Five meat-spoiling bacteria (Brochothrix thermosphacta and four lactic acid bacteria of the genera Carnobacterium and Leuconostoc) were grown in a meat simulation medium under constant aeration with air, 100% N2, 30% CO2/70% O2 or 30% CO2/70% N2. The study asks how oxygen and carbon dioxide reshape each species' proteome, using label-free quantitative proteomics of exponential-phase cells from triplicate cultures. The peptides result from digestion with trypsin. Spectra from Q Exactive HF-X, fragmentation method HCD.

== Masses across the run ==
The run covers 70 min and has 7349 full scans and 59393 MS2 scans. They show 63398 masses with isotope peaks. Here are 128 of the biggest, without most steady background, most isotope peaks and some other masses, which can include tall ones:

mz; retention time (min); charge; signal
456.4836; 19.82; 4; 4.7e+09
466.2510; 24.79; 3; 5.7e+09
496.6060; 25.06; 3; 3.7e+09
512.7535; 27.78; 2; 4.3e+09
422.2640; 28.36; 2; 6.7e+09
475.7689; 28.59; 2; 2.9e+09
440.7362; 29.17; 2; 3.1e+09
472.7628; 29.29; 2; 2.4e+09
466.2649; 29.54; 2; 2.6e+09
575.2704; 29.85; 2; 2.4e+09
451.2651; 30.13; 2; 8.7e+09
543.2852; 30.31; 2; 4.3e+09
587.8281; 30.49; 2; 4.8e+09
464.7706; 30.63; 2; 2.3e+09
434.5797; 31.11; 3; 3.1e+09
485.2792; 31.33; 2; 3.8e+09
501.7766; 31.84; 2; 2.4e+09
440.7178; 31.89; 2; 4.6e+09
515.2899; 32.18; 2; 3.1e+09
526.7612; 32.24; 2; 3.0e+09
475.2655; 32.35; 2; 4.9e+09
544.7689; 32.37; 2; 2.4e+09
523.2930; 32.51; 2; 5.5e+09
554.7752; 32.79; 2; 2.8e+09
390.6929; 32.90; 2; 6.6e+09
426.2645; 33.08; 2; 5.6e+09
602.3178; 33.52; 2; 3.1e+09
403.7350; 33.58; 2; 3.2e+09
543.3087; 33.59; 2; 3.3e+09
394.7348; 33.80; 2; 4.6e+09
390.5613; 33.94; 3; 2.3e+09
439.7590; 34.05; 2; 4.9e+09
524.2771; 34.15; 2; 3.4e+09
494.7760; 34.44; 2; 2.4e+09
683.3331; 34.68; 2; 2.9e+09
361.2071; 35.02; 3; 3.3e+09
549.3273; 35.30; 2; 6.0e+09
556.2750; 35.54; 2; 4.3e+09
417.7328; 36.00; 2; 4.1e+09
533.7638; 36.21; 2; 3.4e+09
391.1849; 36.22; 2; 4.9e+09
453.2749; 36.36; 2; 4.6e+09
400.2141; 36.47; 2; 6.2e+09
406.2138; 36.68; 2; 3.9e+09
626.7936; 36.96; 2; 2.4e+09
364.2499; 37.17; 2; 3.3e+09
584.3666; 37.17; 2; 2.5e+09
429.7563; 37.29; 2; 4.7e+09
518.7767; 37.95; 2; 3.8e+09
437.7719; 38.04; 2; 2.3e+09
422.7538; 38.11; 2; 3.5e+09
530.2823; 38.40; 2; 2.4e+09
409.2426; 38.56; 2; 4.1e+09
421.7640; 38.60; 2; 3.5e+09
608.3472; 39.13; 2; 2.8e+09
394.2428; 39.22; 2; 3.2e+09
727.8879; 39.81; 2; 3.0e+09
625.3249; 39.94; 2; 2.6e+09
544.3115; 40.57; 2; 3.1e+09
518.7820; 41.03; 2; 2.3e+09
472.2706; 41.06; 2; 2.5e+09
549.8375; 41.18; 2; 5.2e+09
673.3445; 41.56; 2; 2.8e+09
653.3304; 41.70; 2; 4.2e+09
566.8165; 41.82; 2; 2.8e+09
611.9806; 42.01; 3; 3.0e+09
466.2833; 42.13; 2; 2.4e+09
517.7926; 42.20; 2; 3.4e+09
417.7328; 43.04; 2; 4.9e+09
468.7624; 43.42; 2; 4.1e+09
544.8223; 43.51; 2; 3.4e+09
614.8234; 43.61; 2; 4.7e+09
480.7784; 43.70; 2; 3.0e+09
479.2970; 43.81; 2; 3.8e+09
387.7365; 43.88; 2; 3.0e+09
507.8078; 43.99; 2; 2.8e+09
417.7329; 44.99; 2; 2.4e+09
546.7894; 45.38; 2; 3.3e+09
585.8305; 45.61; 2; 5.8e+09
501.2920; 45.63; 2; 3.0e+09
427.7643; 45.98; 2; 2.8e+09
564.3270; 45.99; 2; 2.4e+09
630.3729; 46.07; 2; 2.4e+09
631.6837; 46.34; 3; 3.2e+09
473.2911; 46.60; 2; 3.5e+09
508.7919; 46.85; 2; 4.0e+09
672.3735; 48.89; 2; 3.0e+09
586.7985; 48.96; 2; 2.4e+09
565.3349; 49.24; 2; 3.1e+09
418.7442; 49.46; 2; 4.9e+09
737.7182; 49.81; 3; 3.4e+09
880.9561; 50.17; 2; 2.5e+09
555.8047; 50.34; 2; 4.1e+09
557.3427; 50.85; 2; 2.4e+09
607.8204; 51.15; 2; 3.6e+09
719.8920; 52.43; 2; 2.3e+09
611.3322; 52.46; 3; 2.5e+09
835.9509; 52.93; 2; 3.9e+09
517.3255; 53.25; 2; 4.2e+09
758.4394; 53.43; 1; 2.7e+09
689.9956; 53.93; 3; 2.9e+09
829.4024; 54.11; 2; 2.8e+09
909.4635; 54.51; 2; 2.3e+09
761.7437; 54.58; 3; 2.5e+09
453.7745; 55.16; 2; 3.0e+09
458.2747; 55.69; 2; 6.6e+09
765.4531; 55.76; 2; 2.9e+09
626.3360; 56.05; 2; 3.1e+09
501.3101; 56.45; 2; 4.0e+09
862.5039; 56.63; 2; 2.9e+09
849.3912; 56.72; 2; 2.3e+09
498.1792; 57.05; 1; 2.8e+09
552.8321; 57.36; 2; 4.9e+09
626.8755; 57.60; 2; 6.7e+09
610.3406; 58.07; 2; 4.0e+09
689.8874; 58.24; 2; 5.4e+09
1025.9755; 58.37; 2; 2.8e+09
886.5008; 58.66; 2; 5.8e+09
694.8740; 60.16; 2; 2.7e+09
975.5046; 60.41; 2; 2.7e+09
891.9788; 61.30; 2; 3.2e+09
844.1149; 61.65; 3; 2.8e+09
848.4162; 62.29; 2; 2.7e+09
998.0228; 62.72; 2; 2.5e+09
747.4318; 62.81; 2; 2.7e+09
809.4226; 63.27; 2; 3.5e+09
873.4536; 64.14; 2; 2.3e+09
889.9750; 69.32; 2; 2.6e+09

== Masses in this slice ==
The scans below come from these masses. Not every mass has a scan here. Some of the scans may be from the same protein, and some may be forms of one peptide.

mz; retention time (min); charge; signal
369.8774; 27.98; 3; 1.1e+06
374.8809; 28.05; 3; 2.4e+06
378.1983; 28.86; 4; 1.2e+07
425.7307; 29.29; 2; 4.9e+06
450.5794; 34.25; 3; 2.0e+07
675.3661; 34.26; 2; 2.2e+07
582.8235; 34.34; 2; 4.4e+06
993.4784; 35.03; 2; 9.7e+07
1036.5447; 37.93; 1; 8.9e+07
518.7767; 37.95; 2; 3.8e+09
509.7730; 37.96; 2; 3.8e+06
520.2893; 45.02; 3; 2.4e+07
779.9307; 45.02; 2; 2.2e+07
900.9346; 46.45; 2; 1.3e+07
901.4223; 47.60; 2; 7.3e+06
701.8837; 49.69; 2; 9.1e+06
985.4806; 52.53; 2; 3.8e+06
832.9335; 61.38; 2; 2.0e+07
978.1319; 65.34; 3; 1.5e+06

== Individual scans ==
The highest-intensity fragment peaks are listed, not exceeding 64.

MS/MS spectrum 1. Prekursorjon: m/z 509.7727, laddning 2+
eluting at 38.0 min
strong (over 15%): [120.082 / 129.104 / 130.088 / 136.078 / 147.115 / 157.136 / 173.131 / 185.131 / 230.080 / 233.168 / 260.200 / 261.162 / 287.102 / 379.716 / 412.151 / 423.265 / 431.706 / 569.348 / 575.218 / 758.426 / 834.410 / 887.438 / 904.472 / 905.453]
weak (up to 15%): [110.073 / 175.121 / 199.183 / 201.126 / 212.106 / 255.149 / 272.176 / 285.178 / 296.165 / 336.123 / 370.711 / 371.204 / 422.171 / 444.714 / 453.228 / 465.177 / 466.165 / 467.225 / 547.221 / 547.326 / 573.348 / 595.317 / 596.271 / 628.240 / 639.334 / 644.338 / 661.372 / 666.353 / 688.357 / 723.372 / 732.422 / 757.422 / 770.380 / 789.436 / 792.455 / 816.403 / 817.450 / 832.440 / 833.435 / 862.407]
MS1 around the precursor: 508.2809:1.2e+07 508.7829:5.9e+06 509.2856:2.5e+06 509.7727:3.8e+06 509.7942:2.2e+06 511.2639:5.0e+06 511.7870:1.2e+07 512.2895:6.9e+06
Rank 1: LAE(-h2o)GAGDYLK
Estimated confidence: highly likely, 90%
What each peak is:
* 147.12 = y1 +K
* 260.20 = y2 +L
* 423.27 = y3 +Y
* 595.32 = y5 +GD
* 666.35 = y6 +A
* 723.37 = y7 +G
* 834.41 = y8 +E(-h2o)
* 905.45 = y9 +A
* 453.23 = y9(2+)
* 185.13 = b2 +LA
* 296.17 = b3 +E(-h2o)
* 596.27 = b7
* 129.10 = y1-H2O
* 130.09 = y1-NH3
* 816.40 = y8-H2O
* 887.44 = y9-H2O
* 444.71 = y9-NH3(2+)
* 157.14 = a2
* 336.12 = int. GDY
* 136.08 = Imm-Y

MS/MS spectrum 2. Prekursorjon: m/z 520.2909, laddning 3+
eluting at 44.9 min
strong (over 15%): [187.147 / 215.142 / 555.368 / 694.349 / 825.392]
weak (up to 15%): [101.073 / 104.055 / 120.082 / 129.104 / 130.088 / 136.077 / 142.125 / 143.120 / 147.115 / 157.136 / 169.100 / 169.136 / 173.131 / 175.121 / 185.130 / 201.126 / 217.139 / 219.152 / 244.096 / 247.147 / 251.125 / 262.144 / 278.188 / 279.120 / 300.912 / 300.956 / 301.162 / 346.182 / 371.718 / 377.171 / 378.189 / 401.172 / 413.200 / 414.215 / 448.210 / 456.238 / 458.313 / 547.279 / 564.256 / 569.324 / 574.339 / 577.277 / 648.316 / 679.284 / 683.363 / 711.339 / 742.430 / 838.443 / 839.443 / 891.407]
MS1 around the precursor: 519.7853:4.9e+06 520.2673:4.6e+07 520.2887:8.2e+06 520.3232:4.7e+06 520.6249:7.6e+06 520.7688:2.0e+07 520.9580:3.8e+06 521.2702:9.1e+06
Rank 1: RQEYAQDIPAVLR
Estimated confidence: highly likely, 90%
What each peak is:
* 175.12 = y1 +R
* 458.31 = y4 +AVL
* 555.37 = y5 +P
* 278.19 = y5(2+)
* 414.22 = b3 +RQE
* 577.28 = b4 +Y
* 648.32 = b5 +A
* 891.41 = b7 +QD
* 101.07 = Imm-Q
* 136.08 = Imm-Y

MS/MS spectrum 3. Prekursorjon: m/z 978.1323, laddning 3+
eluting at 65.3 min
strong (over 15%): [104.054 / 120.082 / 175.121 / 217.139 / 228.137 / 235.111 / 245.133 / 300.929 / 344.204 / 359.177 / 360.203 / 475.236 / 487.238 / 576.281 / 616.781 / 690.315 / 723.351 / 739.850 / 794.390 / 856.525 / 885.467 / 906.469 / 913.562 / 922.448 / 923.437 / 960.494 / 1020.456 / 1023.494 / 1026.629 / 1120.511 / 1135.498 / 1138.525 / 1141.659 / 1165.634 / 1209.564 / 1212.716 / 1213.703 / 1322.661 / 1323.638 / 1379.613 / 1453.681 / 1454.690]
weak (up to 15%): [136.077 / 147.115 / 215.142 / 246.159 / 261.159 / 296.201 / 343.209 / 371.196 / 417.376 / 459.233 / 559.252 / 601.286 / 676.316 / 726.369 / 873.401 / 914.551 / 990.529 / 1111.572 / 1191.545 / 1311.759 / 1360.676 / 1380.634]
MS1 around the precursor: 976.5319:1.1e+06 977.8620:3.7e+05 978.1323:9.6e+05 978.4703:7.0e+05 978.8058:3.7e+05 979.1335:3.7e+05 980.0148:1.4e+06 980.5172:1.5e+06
Rank 1: VQMQNSGQFDPFVMIADTQAFTDNAR via the M+1 peak
Estimated confidence: almost certain, 99%
What each peak is:
* 175.12 = y1 +R
* 246.16 = y2 +A
* 360.20 = y3 +N
* 475.24 = y4 +D
* 576.28 = y5 +T
* 723.35 = y6 +F
* 794.39 = y7 +A
* 922.45 = y8 +Q
* 1023.49 = y9 +T
* 1138.53 = y10 +D
* 1209.56 = y11 +A
* 1322.66 = y12 +I
* 1453.68 = y13 +M
* 228.14 = b2 +VQ
* 359.18 = b3 +M
* 487.24 = b4 +Q
* 601.29 = b5 +N
* 873.40 = b8 +SGQ
* 1020.46 = b9 +F
* 1135.50 = b10 +D
* 1379.61 = b12 +PF
* 559.25 = y5-NH3
* 1120.51 = y10-H2O
* 1191.55 = y11-H2O
* 245.13 = int. PF
* 344.20 = int. VMI
* 104.05 = Imm-M
* 120.08 = Imm-F
* 1454.69 = y13 iso1

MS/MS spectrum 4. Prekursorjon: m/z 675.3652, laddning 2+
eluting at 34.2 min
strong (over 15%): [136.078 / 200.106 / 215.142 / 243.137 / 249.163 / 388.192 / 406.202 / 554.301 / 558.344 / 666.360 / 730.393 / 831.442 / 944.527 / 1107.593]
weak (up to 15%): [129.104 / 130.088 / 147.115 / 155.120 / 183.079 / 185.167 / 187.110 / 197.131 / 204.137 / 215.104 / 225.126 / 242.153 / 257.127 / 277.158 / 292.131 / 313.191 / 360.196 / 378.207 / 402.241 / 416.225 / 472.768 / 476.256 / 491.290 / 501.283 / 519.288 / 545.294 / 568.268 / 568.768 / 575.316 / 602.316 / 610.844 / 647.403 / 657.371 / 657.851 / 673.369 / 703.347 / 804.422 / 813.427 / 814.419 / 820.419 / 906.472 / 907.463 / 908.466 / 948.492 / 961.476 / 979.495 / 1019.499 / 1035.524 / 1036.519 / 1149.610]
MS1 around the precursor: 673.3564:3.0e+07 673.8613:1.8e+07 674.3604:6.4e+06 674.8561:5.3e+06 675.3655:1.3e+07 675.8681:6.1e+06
Rank 1: EIYLTGDRPTGK
Estimated confidence: almost certain, 99%
What each peak is:
* 147.12 = y1 +K
* 204.14 = y2 +G
* 402.24 = y4 +PT
* 558.34 = y5 +R
* 673.37 = y6 +D
* 730.39 = y7 +G
* 831.44 = y8 +T
* 416.23 = y8(2+)
* 944.53 = y9 +L
* 472.77 = y9(2+)
* 1107.59 = y10 +Y
* 554.30 = y10(2+)
* 610.84 = y11(2+) +I
* 243.14 = b2 +EI
* 406.20 = b3 +Y
* 519.29 = b4 +L
* 948.49 = b8
* 602.32 = b11(2+) +PTG
* 129.10 = y1-H2O
* 130.09 = y1-NH3
* 187.11 = y2-NH3
* 813.43 = y8-H2O
* 814.42 = y8-NH3
* 545.29 = y10-H2O(2+)
* 225.13 = b2-H2O
* 388.19 = b3-H2O
* 501.28 = b4-H2O
* 215.14 = a2
* 378.21 = a3
* 491.29 = a4
* 666.36 = precursor-H2O(2+)
* 249.16 = int. IY-CO
* 277.16 = int. IY
* 136.08 = Imm-Y

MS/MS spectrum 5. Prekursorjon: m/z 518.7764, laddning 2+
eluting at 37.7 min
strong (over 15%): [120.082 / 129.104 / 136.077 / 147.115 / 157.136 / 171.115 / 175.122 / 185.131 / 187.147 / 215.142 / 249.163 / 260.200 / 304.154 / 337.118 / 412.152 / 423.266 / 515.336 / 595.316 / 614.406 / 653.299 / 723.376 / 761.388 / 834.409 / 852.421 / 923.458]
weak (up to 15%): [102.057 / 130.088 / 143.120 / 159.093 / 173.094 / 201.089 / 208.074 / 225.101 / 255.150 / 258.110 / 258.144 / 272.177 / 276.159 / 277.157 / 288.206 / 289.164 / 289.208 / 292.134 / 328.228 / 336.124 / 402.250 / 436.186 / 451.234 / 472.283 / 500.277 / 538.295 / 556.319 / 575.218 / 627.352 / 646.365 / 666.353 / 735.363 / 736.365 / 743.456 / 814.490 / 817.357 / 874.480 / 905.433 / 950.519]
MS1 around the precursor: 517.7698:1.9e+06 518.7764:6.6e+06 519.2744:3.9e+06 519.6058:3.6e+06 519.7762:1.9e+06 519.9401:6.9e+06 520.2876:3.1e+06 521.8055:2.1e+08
Relative to scan 1, this peptide measures about 18.01 Da heavier. Shared peaks include scan 1's b2, y1, y2, y3, y5, y6 and y7. Shifted by that mass: that scan's y8 to 852.42, y9 to 923.46.
Rank 1: LAEGAGDYLK
Estimated confidence: almost certain, 99%
What each peak is:
* 147.12 = y1 +K
* 260.20 = y2 +L
* 423.27 = y3 +Y
* 538.30 = y4 +D
* 595.32 = y5 +G
* 666.35 = y6 +A
* 723.38 = y7 +G
* 852.42 = y8 +E
* 923.46 = y9 +A
* 185.13 = b2 +LA
* 129.10 = y1-H2O
* 130.09 = y1-NH3
* 834.41 = y8-H2O
* 157.14 = a2
* 173.09 = int. AE-CO
* 201.09 = int. AE
* 249.16 = int. YL-CO
* 258.11 = int. AEG
* 277.16 = int. YL
* 336.12 = int. GDY
* 102.06 = Imm-E
* 136.08 = Imm-Y

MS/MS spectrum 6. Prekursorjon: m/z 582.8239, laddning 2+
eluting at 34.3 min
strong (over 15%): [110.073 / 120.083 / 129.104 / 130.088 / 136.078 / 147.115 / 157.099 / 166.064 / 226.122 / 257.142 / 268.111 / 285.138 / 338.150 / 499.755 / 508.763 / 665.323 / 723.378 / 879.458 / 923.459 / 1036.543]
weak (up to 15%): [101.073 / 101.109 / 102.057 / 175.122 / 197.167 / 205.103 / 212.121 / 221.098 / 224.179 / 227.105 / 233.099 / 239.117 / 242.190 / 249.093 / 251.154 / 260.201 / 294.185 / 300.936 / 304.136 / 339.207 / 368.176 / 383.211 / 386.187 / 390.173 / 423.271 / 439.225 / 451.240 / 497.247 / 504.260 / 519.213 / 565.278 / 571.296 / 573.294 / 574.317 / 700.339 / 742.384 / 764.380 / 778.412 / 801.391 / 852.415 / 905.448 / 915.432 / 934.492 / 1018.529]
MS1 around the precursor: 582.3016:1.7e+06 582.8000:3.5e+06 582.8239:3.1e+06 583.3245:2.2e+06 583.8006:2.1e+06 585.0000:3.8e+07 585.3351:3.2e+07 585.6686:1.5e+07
Compared with scan 5, this peptide measures about 128.10 Da heavier. Shared peaks include that scan's y1, y2, y3, y7, y8 and y9.
Rank 1: KLAEGAGDYLK
Estimated confidence: almost certain, 99%
What each peak is:
* 147.12 = y1 +K
* 260.20 = y2 +L
* 423.27 = y3 +Y
* 723.38 = y7
* 852.42 = y8 +E
* 923.46 = y9 +A
* 1036.54 = y10 +L
* 242.19 = b2 +KL
* 742.38 = b8
* 905.45 = b9 +Y
* 1018.53 = b10 +L
* 129.10 = y1-H2O
* 130.09 = y1-NH3
* 224.18 = b2-H2O
* 101.11 = a1
* 574.32 = precursor-NH3(2+)
* 102.06 = Imm-E
* 136.08 = Imm-Y

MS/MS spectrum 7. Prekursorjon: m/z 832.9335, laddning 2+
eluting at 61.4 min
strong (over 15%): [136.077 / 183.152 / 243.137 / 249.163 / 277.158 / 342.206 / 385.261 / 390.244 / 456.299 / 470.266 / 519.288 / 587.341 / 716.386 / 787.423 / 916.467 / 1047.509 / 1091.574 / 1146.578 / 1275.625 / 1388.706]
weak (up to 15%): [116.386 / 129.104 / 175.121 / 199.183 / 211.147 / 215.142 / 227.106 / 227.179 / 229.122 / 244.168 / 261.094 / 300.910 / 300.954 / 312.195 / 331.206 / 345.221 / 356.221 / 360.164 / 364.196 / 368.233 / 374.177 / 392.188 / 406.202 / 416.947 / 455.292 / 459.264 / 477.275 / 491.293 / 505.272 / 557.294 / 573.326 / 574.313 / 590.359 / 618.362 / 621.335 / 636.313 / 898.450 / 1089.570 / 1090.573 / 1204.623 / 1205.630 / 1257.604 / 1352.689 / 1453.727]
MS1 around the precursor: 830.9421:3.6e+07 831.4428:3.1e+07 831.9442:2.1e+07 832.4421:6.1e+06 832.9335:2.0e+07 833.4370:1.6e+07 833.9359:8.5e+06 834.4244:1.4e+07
Rank 1: YLIEVMEAEMAPIR
Estimated confidence: almost certain, 99%
What each peak is:
* 175.12 = y1 +R
* 385.26 = y3 +PI
* 456.30 = y4 +A
* 587.34 = y5 +M
* 716.39 = y6 +E
* 787.42 = y7 +A
* 916.47 = y8 +E
* 1047.51 = y9 +M
* 1146.58 = y10 +V
* 1275.63 = y11 +E
* 1388.71 = y12 +I
* 277.16 = b2 +YL
* 390.24 = b3 +I
* 519.29 = b4 +E
* 618.36 = b5 +V
* 368.23 = y3-NH3
* 898.45 = y8-H2O
* 1257.60 = y11-H2O
* 249.16 = a2
* 491.29 = a4
* 590.36 = a5
* 183.15 = int. PI-CO
* 199.18 = int. LI-CO
* 211.15 = int. PI
* 215.14 = int. IE-CO
* 227.18 = int. LI
* 229.12 = int. EV
* 243.14 = int. IE
* 261.09 = int. ME
* 342.21 = int. IEV
* 356.22 = int. LIE
* 360.16 = int. EVM
* 455.29 = int. LIEV
* 136.08 = Imm-Y

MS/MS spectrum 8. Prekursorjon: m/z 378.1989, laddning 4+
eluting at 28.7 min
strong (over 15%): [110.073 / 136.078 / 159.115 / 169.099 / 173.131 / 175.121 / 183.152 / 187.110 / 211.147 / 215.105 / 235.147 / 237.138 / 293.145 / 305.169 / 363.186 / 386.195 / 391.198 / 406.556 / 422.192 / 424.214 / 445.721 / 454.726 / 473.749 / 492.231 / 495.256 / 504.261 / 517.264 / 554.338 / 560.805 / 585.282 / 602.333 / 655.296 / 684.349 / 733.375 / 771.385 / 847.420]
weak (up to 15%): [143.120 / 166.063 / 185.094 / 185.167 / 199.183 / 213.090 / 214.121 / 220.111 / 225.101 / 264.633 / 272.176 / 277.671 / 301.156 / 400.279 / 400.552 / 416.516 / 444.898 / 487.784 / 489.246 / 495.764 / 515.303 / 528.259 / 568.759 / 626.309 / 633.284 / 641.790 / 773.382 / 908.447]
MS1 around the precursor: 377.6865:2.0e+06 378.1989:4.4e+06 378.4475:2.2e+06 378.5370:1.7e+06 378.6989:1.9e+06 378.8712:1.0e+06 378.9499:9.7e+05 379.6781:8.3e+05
Rank 1: IEKMVHSVGHSER via the M+1 peak
Estimated confidence: highly likely, 90%
What each peak is:
* 175.12 = y1 +R
* 391.20 = y3 +SE
* 528.26 = y4 +H
* 264.63 = y4(2+)
* 585.28 = y5 +G
* 293.15 = y5(2+)
* 684.35 = y6 +V
* 771.39 = y7 +S
* 386.20 = y7(2+)
* 908.45 = y8 +H
* 454.73 = y8(2+)
* 504.26 = y9(2+) +V
* 445.72 = y8-H2O(2+)
* 495.26 = y9-H2O(2+)
* 110.07 = Imm-H

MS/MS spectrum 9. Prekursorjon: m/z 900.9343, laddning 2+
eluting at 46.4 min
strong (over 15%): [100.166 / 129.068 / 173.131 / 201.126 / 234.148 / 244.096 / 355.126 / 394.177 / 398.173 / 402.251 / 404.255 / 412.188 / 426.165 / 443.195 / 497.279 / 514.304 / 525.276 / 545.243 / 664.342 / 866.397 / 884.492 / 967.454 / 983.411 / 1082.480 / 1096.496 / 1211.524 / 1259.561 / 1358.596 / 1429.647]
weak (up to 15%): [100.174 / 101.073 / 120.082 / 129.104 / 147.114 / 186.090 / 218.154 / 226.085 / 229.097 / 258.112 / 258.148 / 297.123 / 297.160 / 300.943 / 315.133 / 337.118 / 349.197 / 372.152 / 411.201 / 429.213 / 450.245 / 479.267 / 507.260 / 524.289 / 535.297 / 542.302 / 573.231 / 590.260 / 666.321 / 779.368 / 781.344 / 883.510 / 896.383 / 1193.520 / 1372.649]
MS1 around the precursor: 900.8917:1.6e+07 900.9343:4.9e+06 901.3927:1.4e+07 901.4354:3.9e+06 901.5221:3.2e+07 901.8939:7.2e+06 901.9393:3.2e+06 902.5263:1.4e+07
Rank 1: SLGNGIYISDDTDTMAK
Estimated confidence: almost certain, 99%
What each peak is:
* 147.11 = y1 +K
* 218.15 = y2 +A
* 349.20 = y3 +M
* 450.25 = y4 +T
* 666.32 = y6 +TD
* 781.34 = y7 +D
* 896.38 = y8 +D
* 983.41 = y9 +S
* 1096.50 = y10 +I
* 1259.56 = y11 +Y
* 1372.65 = y12 +I
* 201.13 = b2 +SL
* 258.15 = b3 +G
* 429.21 = b5 +NG
* 542.30 = b6 +I
* 129.10 = y1-H2O
* 411.20 = b5-H2O
* 412.19 = b5-NH3
* 524.29 = b6-H2O
* 525.28 = b6-NH3
* 173.13 = a2
* 514.30 = a6
* 229.10 = int. GNG
Probably mixed in: GAENAFEDTSDEMGLSK (2+), giving b2 129.07, y2 234.15, b3 258.11, y4 404.26, b5 443.20, y5 535.30, b6 590.26, y6 664.34, y7 779.37, y8 866.40, y9 967.45, y10 1082.48, y11 1211.52, y12 1358.60

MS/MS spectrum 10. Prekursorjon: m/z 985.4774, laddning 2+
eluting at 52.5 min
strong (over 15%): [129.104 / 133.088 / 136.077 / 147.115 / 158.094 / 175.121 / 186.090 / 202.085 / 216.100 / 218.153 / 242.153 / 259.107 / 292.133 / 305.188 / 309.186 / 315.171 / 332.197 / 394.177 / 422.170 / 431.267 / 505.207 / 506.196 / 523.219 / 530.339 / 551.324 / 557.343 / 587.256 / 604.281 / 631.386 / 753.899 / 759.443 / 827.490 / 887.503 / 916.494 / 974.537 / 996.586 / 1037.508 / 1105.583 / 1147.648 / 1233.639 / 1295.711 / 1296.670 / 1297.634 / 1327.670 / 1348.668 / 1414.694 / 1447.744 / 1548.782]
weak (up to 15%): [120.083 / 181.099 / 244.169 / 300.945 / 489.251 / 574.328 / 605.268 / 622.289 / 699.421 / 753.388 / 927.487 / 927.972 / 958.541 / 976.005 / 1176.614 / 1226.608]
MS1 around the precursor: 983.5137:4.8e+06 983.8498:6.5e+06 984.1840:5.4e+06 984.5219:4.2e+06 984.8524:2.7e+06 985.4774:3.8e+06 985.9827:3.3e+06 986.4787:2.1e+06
Rank 1: NSGYTVDGAMSQQTVVNAK
Estimated confidence: almost certain, 99%
What each peak is:
* 147.12 = y1 +K
* 218.15 = y2 +A
* 332.20 = y3 +N
* 431.27 = y4 +V
* 530.34 = y5 +V
* 631.39 = y6 +T
* 759.44 = y7 +Q
* 887.50 = y8 +Q
* 974.54 = y9 +S
* 1105.58 = y10 +M
* 1176.61 = y11 +A
* 1233.64 = y12 +G
* 1348.67 = y13 +D
* 1447.74 = y14 +V
* 1548.78 = y15 +T
* 202.09 = b2 +NS
* 259.11 = b3 +G
* 422.17 = b4 +Y
* 523.22 = b5 +T
* 622.29 = b6 +V
* 129.10 = y1-H2O
* 315.17 = y3-NH3
* 505.21 = b5-H2O
* 506.20 = b5-NH3
* 604.28 = b6-H2O
* 605.27 = b6-NH3
* 394.18 = a4
* 158.09 = int. NA-CO
* 186.09 = int. NA
* 216.10 = int. SQ
* 136.08 = Imm-Y

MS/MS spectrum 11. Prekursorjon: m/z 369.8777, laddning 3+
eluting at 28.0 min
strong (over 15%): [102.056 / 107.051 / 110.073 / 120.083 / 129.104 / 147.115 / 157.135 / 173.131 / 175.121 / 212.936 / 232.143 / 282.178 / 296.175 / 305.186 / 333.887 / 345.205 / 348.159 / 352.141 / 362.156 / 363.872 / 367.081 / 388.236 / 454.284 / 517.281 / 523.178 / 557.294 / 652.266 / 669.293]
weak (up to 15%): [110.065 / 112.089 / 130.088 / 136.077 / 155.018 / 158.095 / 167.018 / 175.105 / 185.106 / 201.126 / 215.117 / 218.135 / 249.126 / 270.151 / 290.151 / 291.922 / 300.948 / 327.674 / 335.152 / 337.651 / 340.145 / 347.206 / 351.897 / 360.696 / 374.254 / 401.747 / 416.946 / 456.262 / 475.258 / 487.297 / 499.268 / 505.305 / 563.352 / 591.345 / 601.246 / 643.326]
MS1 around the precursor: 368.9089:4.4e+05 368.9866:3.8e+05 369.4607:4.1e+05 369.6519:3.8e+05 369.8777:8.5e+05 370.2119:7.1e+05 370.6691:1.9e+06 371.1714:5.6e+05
Rank 1: (fo)-RVIGHEGVGR
Estimated confidence: more likely than not, 80%
What each peak is:
* 175.12 = y1 +R
* 232.14 = y2 +G
* 388.24 = y4 +GV
* 517.28 = y5 +E
* 327.67 = y6(2+) +H
* 185.11 = b1 +(fo)-R
* 454.28 = b4 +VIG
* 591.35 = b5 +H
* 296.18 = b5(2+)
* 360.70 = b6(2+) +E
* 158.10 = y1-NH3
* 215.12 = y2-NH3
* 499.27 = y5-H2O
* 563.35 = a5
* 363.87 = precursor-H2O(3+)
* 102.06 = Imm-E
* 110.07 = Imm-H
* 112.09 = Imm-R-NH3

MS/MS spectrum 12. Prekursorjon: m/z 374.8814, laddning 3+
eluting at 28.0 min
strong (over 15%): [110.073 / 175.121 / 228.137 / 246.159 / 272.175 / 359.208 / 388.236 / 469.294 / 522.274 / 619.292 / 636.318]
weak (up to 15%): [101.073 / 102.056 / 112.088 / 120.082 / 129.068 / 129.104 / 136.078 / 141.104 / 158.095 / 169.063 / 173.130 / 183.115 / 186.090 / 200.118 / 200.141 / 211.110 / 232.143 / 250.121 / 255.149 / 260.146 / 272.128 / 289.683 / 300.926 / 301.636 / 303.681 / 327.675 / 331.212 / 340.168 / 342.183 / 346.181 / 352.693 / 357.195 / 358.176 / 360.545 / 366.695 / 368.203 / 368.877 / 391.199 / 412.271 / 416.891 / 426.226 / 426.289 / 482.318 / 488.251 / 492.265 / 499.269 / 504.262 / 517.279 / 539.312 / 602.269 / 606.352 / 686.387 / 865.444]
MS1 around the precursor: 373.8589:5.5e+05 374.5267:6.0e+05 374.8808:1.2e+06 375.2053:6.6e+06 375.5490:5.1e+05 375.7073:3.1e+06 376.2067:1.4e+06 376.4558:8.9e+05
Rank 1: (carb)-RVIGHEGVGR
Estimated confidence: highly likely, 85%
What each peak is:
* 175.12 = y1 +R
* 232.14 = y2 +G
* 331.21 = y3 +V
* 388.24 = y4 +G
* 517.28 = y5 +E
* 327.68 = y6(2+) +H
* 200.12 = b1 +(carb)-R
* 412.27 = b3 +VI
* 469.29 = b4 +G
* 606.35 = b5 +H
* 303.68 = b5(2+)
* 368.20 = b6(2+) +E
* 158.10 = y1-NH3
* 499.27 = y5-H2O
* 368.88 = precursor-H2O(3+)
* 102.06 = Imm-E
* 110.07 = Imm-H
* 112.09 = Imm-R-NH3

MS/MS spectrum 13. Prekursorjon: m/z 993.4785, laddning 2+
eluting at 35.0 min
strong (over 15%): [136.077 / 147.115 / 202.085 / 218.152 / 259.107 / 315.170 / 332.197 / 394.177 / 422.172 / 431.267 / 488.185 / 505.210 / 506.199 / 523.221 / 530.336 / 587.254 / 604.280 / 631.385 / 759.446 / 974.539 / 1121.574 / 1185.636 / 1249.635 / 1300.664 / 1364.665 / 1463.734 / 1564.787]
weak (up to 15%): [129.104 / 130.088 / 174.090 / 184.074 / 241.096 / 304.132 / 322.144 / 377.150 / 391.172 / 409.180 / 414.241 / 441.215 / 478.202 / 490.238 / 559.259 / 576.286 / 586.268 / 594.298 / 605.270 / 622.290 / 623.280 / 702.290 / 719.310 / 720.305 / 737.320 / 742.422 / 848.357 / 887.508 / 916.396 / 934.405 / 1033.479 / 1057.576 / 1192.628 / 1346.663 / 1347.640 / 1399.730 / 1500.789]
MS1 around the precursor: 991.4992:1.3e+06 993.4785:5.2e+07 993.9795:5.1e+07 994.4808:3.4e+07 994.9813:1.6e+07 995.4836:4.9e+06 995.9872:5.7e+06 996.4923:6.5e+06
Against scan 10, the neutral mass is about 16.00 Da heavier. The peaks in common include scan 10's y2, y3, y4, y5, y6, y7, y8 and y9. Shifted by that mass: that scan's y10 to 1121.57, y12 to 1249.64, y13 to 1364.67, y14 to 1463.73, y15 to 1564.79.
Rank 1: NSGYTVDGAM(ox)SQQTVVNAK
Estimated confidence: almost certain, 99%
What each peak is:
* 147.12 = y1 +K
* 218.15 = y2 +A
* 332.20 = y3 +N
* 431.27 = y4 +V
* 530.34 = y5 +V
* 631.39 = y6 +T
* 759.45 = y7 +Q
* 887.51 = y8 +Q
* 974.54 = y9 +S
* 1121.57 = y10 +M(ox)
* 1249.64 = y12 +GA
* 1364.67 = y13 +D
* 1463.73 = y14 +V
* 1564.79 = y15 +T
* 202.09 = b2 +NS
* 259.11 = b3 +G
* 422.17 = b4 +Y
* 523.22 = b5 +T
* 622.29 = b6 +V
* 737.32 = b7 +D
* 129.10 = y1-H2O
* 130.09 = y1-NH3
* 315.17 = y3-NH3
* 414.24 = y4-NH3
* 742.42 = y7-NH3
* 1057.58 = y10-CH4SO
* 1185.64 = y12-CH4SO
* 1300.66 = y13-CH4SO
* 1346.66 = y13-H2O
* 1347.64 = y13-NH3
* 1399.73 = y14-CH4SO
* 1500.79 = y15-CH4SO
* 184.07 = b2-H2O
* 241.10 = b3-H2O
* 505.21 = b5-H2O
* 506.20 = b5-NH3
* 604.28 = b6-H2O
* 605.27 = b6-NH3
* 719.31 = b7-H2O
* 848.36 = b9-NH3
* 174.09 = a2
* 394.18 = a4
* 594.30 = a6
* 304.13 = int. GYT-H2O
* 322.14 = int. GYT
* 409.18 = int. SGYT
* 136.08 = Imm-Y

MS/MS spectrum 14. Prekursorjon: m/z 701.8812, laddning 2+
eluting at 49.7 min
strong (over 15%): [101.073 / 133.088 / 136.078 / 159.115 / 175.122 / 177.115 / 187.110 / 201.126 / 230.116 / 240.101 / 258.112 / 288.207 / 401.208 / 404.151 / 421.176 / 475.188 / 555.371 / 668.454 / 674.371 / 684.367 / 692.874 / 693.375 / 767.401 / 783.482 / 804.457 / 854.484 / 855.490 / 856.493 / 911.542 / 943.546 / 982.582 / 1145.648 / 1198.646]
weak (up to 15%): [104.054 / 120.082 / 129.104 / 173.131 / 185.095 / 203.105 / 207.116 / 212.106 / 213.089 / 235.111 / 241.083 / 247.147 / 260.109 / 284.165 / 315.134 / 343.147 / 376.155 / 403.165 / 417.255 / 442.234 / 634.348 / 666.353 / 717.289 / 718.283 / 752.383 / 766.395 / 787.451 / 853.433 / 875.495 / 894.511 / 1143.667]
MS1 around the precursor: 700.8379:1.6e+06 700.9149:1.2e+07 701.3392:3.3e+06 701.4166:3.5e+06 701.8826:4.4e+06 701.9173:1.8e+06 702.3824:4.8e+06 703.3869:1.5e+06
Relative to scan 2, the neutral mass is about 156.10 Da lighter. Recurring here: that scan's y1 and y5. Moved by the same mass: scan 2's b3 to 258.11 (b2 here), b4 to 421.18 (b3 here).
Rank 1: QEYAQDIPAVLR
Estimated confidence: almost certain, 99%
What each peak is:
* 175.12 = y1 +R
* 288.21 = y2 +L
* 555.37 = y5 +PAV
* 668.45 = y6 +I
* 783.48 = y7 +D
* 911.54 = y8 +Q
* 982.58 = y9 +A
* 1145.65 = y10 +Y
* 258.11 = b2 +QE
* 421.18 = b3 +Y
* 894.51 = y8-NH3
* 240.10 = b2-H2O
* 241.08 = b2-NH3
* 403.17 = b3-H2O
* 404.15 = b3-NH3
* 475.19 = b4-NH3
* 717.29 = b6-H2O
* 718.28 = b6-NH3
* 101.07 = a1
* 230.12 = a2
* 692.87 = precursor-H2O(2+)
* 207.12 = int. YA-CO
* 235.11 = int. YA
* 315.13 = int. AQD
* 136.08 = Imm-Y
* 693.38 = precursor-H2O(2+) iso1

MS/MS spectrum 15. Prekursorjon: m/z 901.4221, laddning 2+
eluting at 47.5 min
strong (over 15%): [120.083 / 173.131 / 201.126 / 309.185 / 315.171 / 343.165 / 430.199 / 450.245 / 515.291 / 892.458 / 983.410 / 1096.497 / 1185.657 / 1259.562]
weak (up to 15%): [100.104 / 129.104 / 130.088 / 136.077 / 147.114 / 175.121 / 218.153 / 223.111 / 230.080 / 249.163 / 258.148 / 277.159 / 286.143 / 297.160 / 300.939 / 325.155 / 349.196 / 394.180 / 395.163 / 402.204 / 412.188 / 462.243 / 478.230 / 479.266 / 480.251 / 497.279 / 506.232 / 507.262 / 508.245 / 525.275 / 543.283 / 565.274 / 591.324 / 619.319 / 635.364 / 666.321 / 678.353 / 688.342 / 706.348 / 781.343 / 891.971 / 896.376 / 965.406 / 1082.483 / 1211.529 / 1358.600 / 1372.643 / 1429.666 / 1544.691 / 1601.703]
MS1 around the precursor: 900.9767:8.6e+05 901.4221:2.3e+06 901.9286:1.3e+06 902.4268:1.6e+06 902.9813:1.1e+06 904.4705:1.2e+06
Relative to scan 9, this peptide measures about 0.98 Da heavier. Shared peaks include scan 9's y4, y6, y7, y8, y9, y10, y11 and y12. Shifted by that mass: that scan's b5 to 430.20, b6 to 543.28.
Rank 1: SLGN(deam)GIYISDDTDTMAK
Estimated confidence: almost certain, 99%
What each peak is:
* 147.11 = y1 +K
* 218.15 = y2 +A
* 349.20 = y3 +M
* 450.25 = y4 +T
* 565.27 = y5 +D
* 666.32 = y6 +T
* 781.34 = y7 +D
* 896.38 = y8 +D
* 983.41 = y9 +S
* 1096.50 = y10 +I
* 1259.56 = y11 +Y
* 1372.64 = y12 +I
* 1429.67 = y13 +G
* 1544.69 = y14 +N(deam)
* 1601.70 = y15 +G
* 201.13 = b2 +SL
* 258.15 = b3 +G
* 430.20 = b5 +N(deam)G
* 543.28 = b6 +I
* 706.35 = b7 +Y
* 129.10 = y1-H2O
* 130.09 = y1-NH3
* 965.41 = y9-H2O
* 412.19 = b5-H2O
* 525.28 = b6-H2O
* 688.34 = b7-H2O
* 173.13 = a2
* 402.20 = a5
* 515.29 = a6
* 678.35 = a7
* 230.08 = int. GN(deam)G
* 249.16 = int. IY-CO
* 277.16 = int. IY
* 286.14 = int. LGN(deam)
* 343.17 = int. LGN(deam)G
* 136.08 = Imm-Y

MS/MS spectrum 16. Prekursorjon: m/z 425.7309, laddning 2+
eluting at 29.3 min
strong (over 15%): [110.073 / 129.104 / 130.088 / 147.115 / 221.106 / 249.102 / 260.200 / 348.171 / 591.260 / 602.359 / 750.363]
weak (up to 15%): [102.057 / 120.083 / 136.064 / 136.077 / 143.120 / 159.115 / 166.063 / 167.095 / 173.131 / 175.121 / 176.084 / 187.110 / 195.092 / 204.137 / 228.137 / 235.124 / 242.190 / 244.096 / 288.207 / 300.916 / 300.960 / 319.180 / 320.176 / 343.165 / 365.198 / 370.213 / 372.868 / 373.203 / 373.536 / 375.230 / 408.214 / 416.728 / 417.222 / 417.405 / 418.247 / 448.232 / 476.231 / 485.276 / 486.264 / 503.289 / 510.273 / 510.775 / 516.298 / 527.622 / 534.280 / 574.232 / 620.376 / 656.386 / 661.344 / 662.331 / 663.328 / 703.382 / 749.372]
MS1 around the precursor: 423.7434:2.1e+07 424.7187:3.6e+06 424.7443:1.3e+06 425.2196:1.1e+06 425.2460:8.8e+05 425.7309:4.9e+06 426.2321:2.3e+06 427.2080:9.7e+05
Rank 1: (pyro)-QHVQDLK
Estimated confidence: almost certain, 99%
What each peak is:
* 147.12 = y1 +K
* 260.20 = y2 +L
* 375.23 = y3 +D
* 503.29 = y4 +Q
* 602.36 = y5 +V
* 370.21 = y6(2+) +H
* 249.10 = b2 +(pyro)-QH
* 348.17 = b3 +V
* 476.23 = b4 +Q
* 591.26 = b5 +D
* 129.10 = y1-H2O
* 130.09 = y1-NH3
* 242.19 = y2-H2O
* 485.28 = y4-H2O
* 486.26 = y4-NH3
* 574.23 = b5-NH3
* 221.11 = a2
* 320.18 = a3
* 416.73 = precursor-H2O(2+)
* 417.22 = precursor-NH3(2+)
* 228.14 = int. VQ
* 244.10 = int. QD
* 343.17 = int. VQD
* 365.20 = int. HVQ
* 110.07 = Imm-H

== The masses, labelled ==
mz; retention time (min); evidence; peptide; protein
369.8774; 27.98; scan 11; (fo)-RVIGHEGVGR (uncertain); adhP, if the peptide is right
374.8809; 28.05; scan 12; (carb)-RVIGHEGVGR; adhP
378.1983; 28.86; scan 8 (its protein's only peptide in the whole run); IEKMVHSVGHSER via the M+1 peak; valS (rests on one peptide)
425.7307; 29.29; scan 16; (pyro)-QHVQDLK; trpS
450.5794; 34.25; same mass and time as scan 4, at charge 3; EIYLTGDRPTGK; trpS
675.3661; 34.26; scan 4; EIYLTGDRPTGK; trpS
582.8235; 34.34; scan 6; KLAEGAGDYLK; adhP
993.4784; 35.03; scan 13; NSGYTVDGAM(ox)SQQTVVNAK; adhP
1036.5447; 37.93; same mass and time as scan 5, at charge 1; LAEGAGDYLK; adhP
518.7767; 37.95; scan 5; LAEGAGDYLK; adhP
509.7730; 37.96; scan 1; LAE(-h2o)GAGDYLK; adhP
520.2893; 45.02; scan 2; RQEYAQDIPAVLR; trpS
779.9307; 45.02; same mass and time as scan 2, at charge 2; RQEYAQDIPAVLR; trpS
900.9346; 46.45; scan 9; SLGNGIYISDDTDTMAK; trpS
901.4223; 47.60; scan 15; SLGN(deam)GIYISDDTDTMAK; trpS
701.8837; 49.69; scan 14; QEYAQDIPAVLR; trpS
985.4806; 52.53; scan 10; NSGYTVDGAMSQQTVVNAK; adhP
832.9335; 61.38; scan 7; YLIEVMEAEMAPIR; trpS
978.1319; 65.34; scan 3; VQMQNSGQFDPFVMIADTQAFTDNAR via the M+1 peak; trpS

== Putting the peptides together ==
- Scans 1, 5, 6, 10, 12 and 13: 4 peptides of Alcohol dehydrogenase (adhP, A0A9Q3STW0). These scans cover residues 66-75, 78-88 and 121-139 of its 351 residues. Scan 11 may belong here too.
- Scans 2, 3, 4, 7, 9, 14, 15 and 16: 7 peptides of Tryptophan--tRNA ligase (trpS, A0A9Q3SX07). These scans cover residues 4-15, 29-54, 205-221, 258-264, 280-293 and 296-308 of its 338 residues.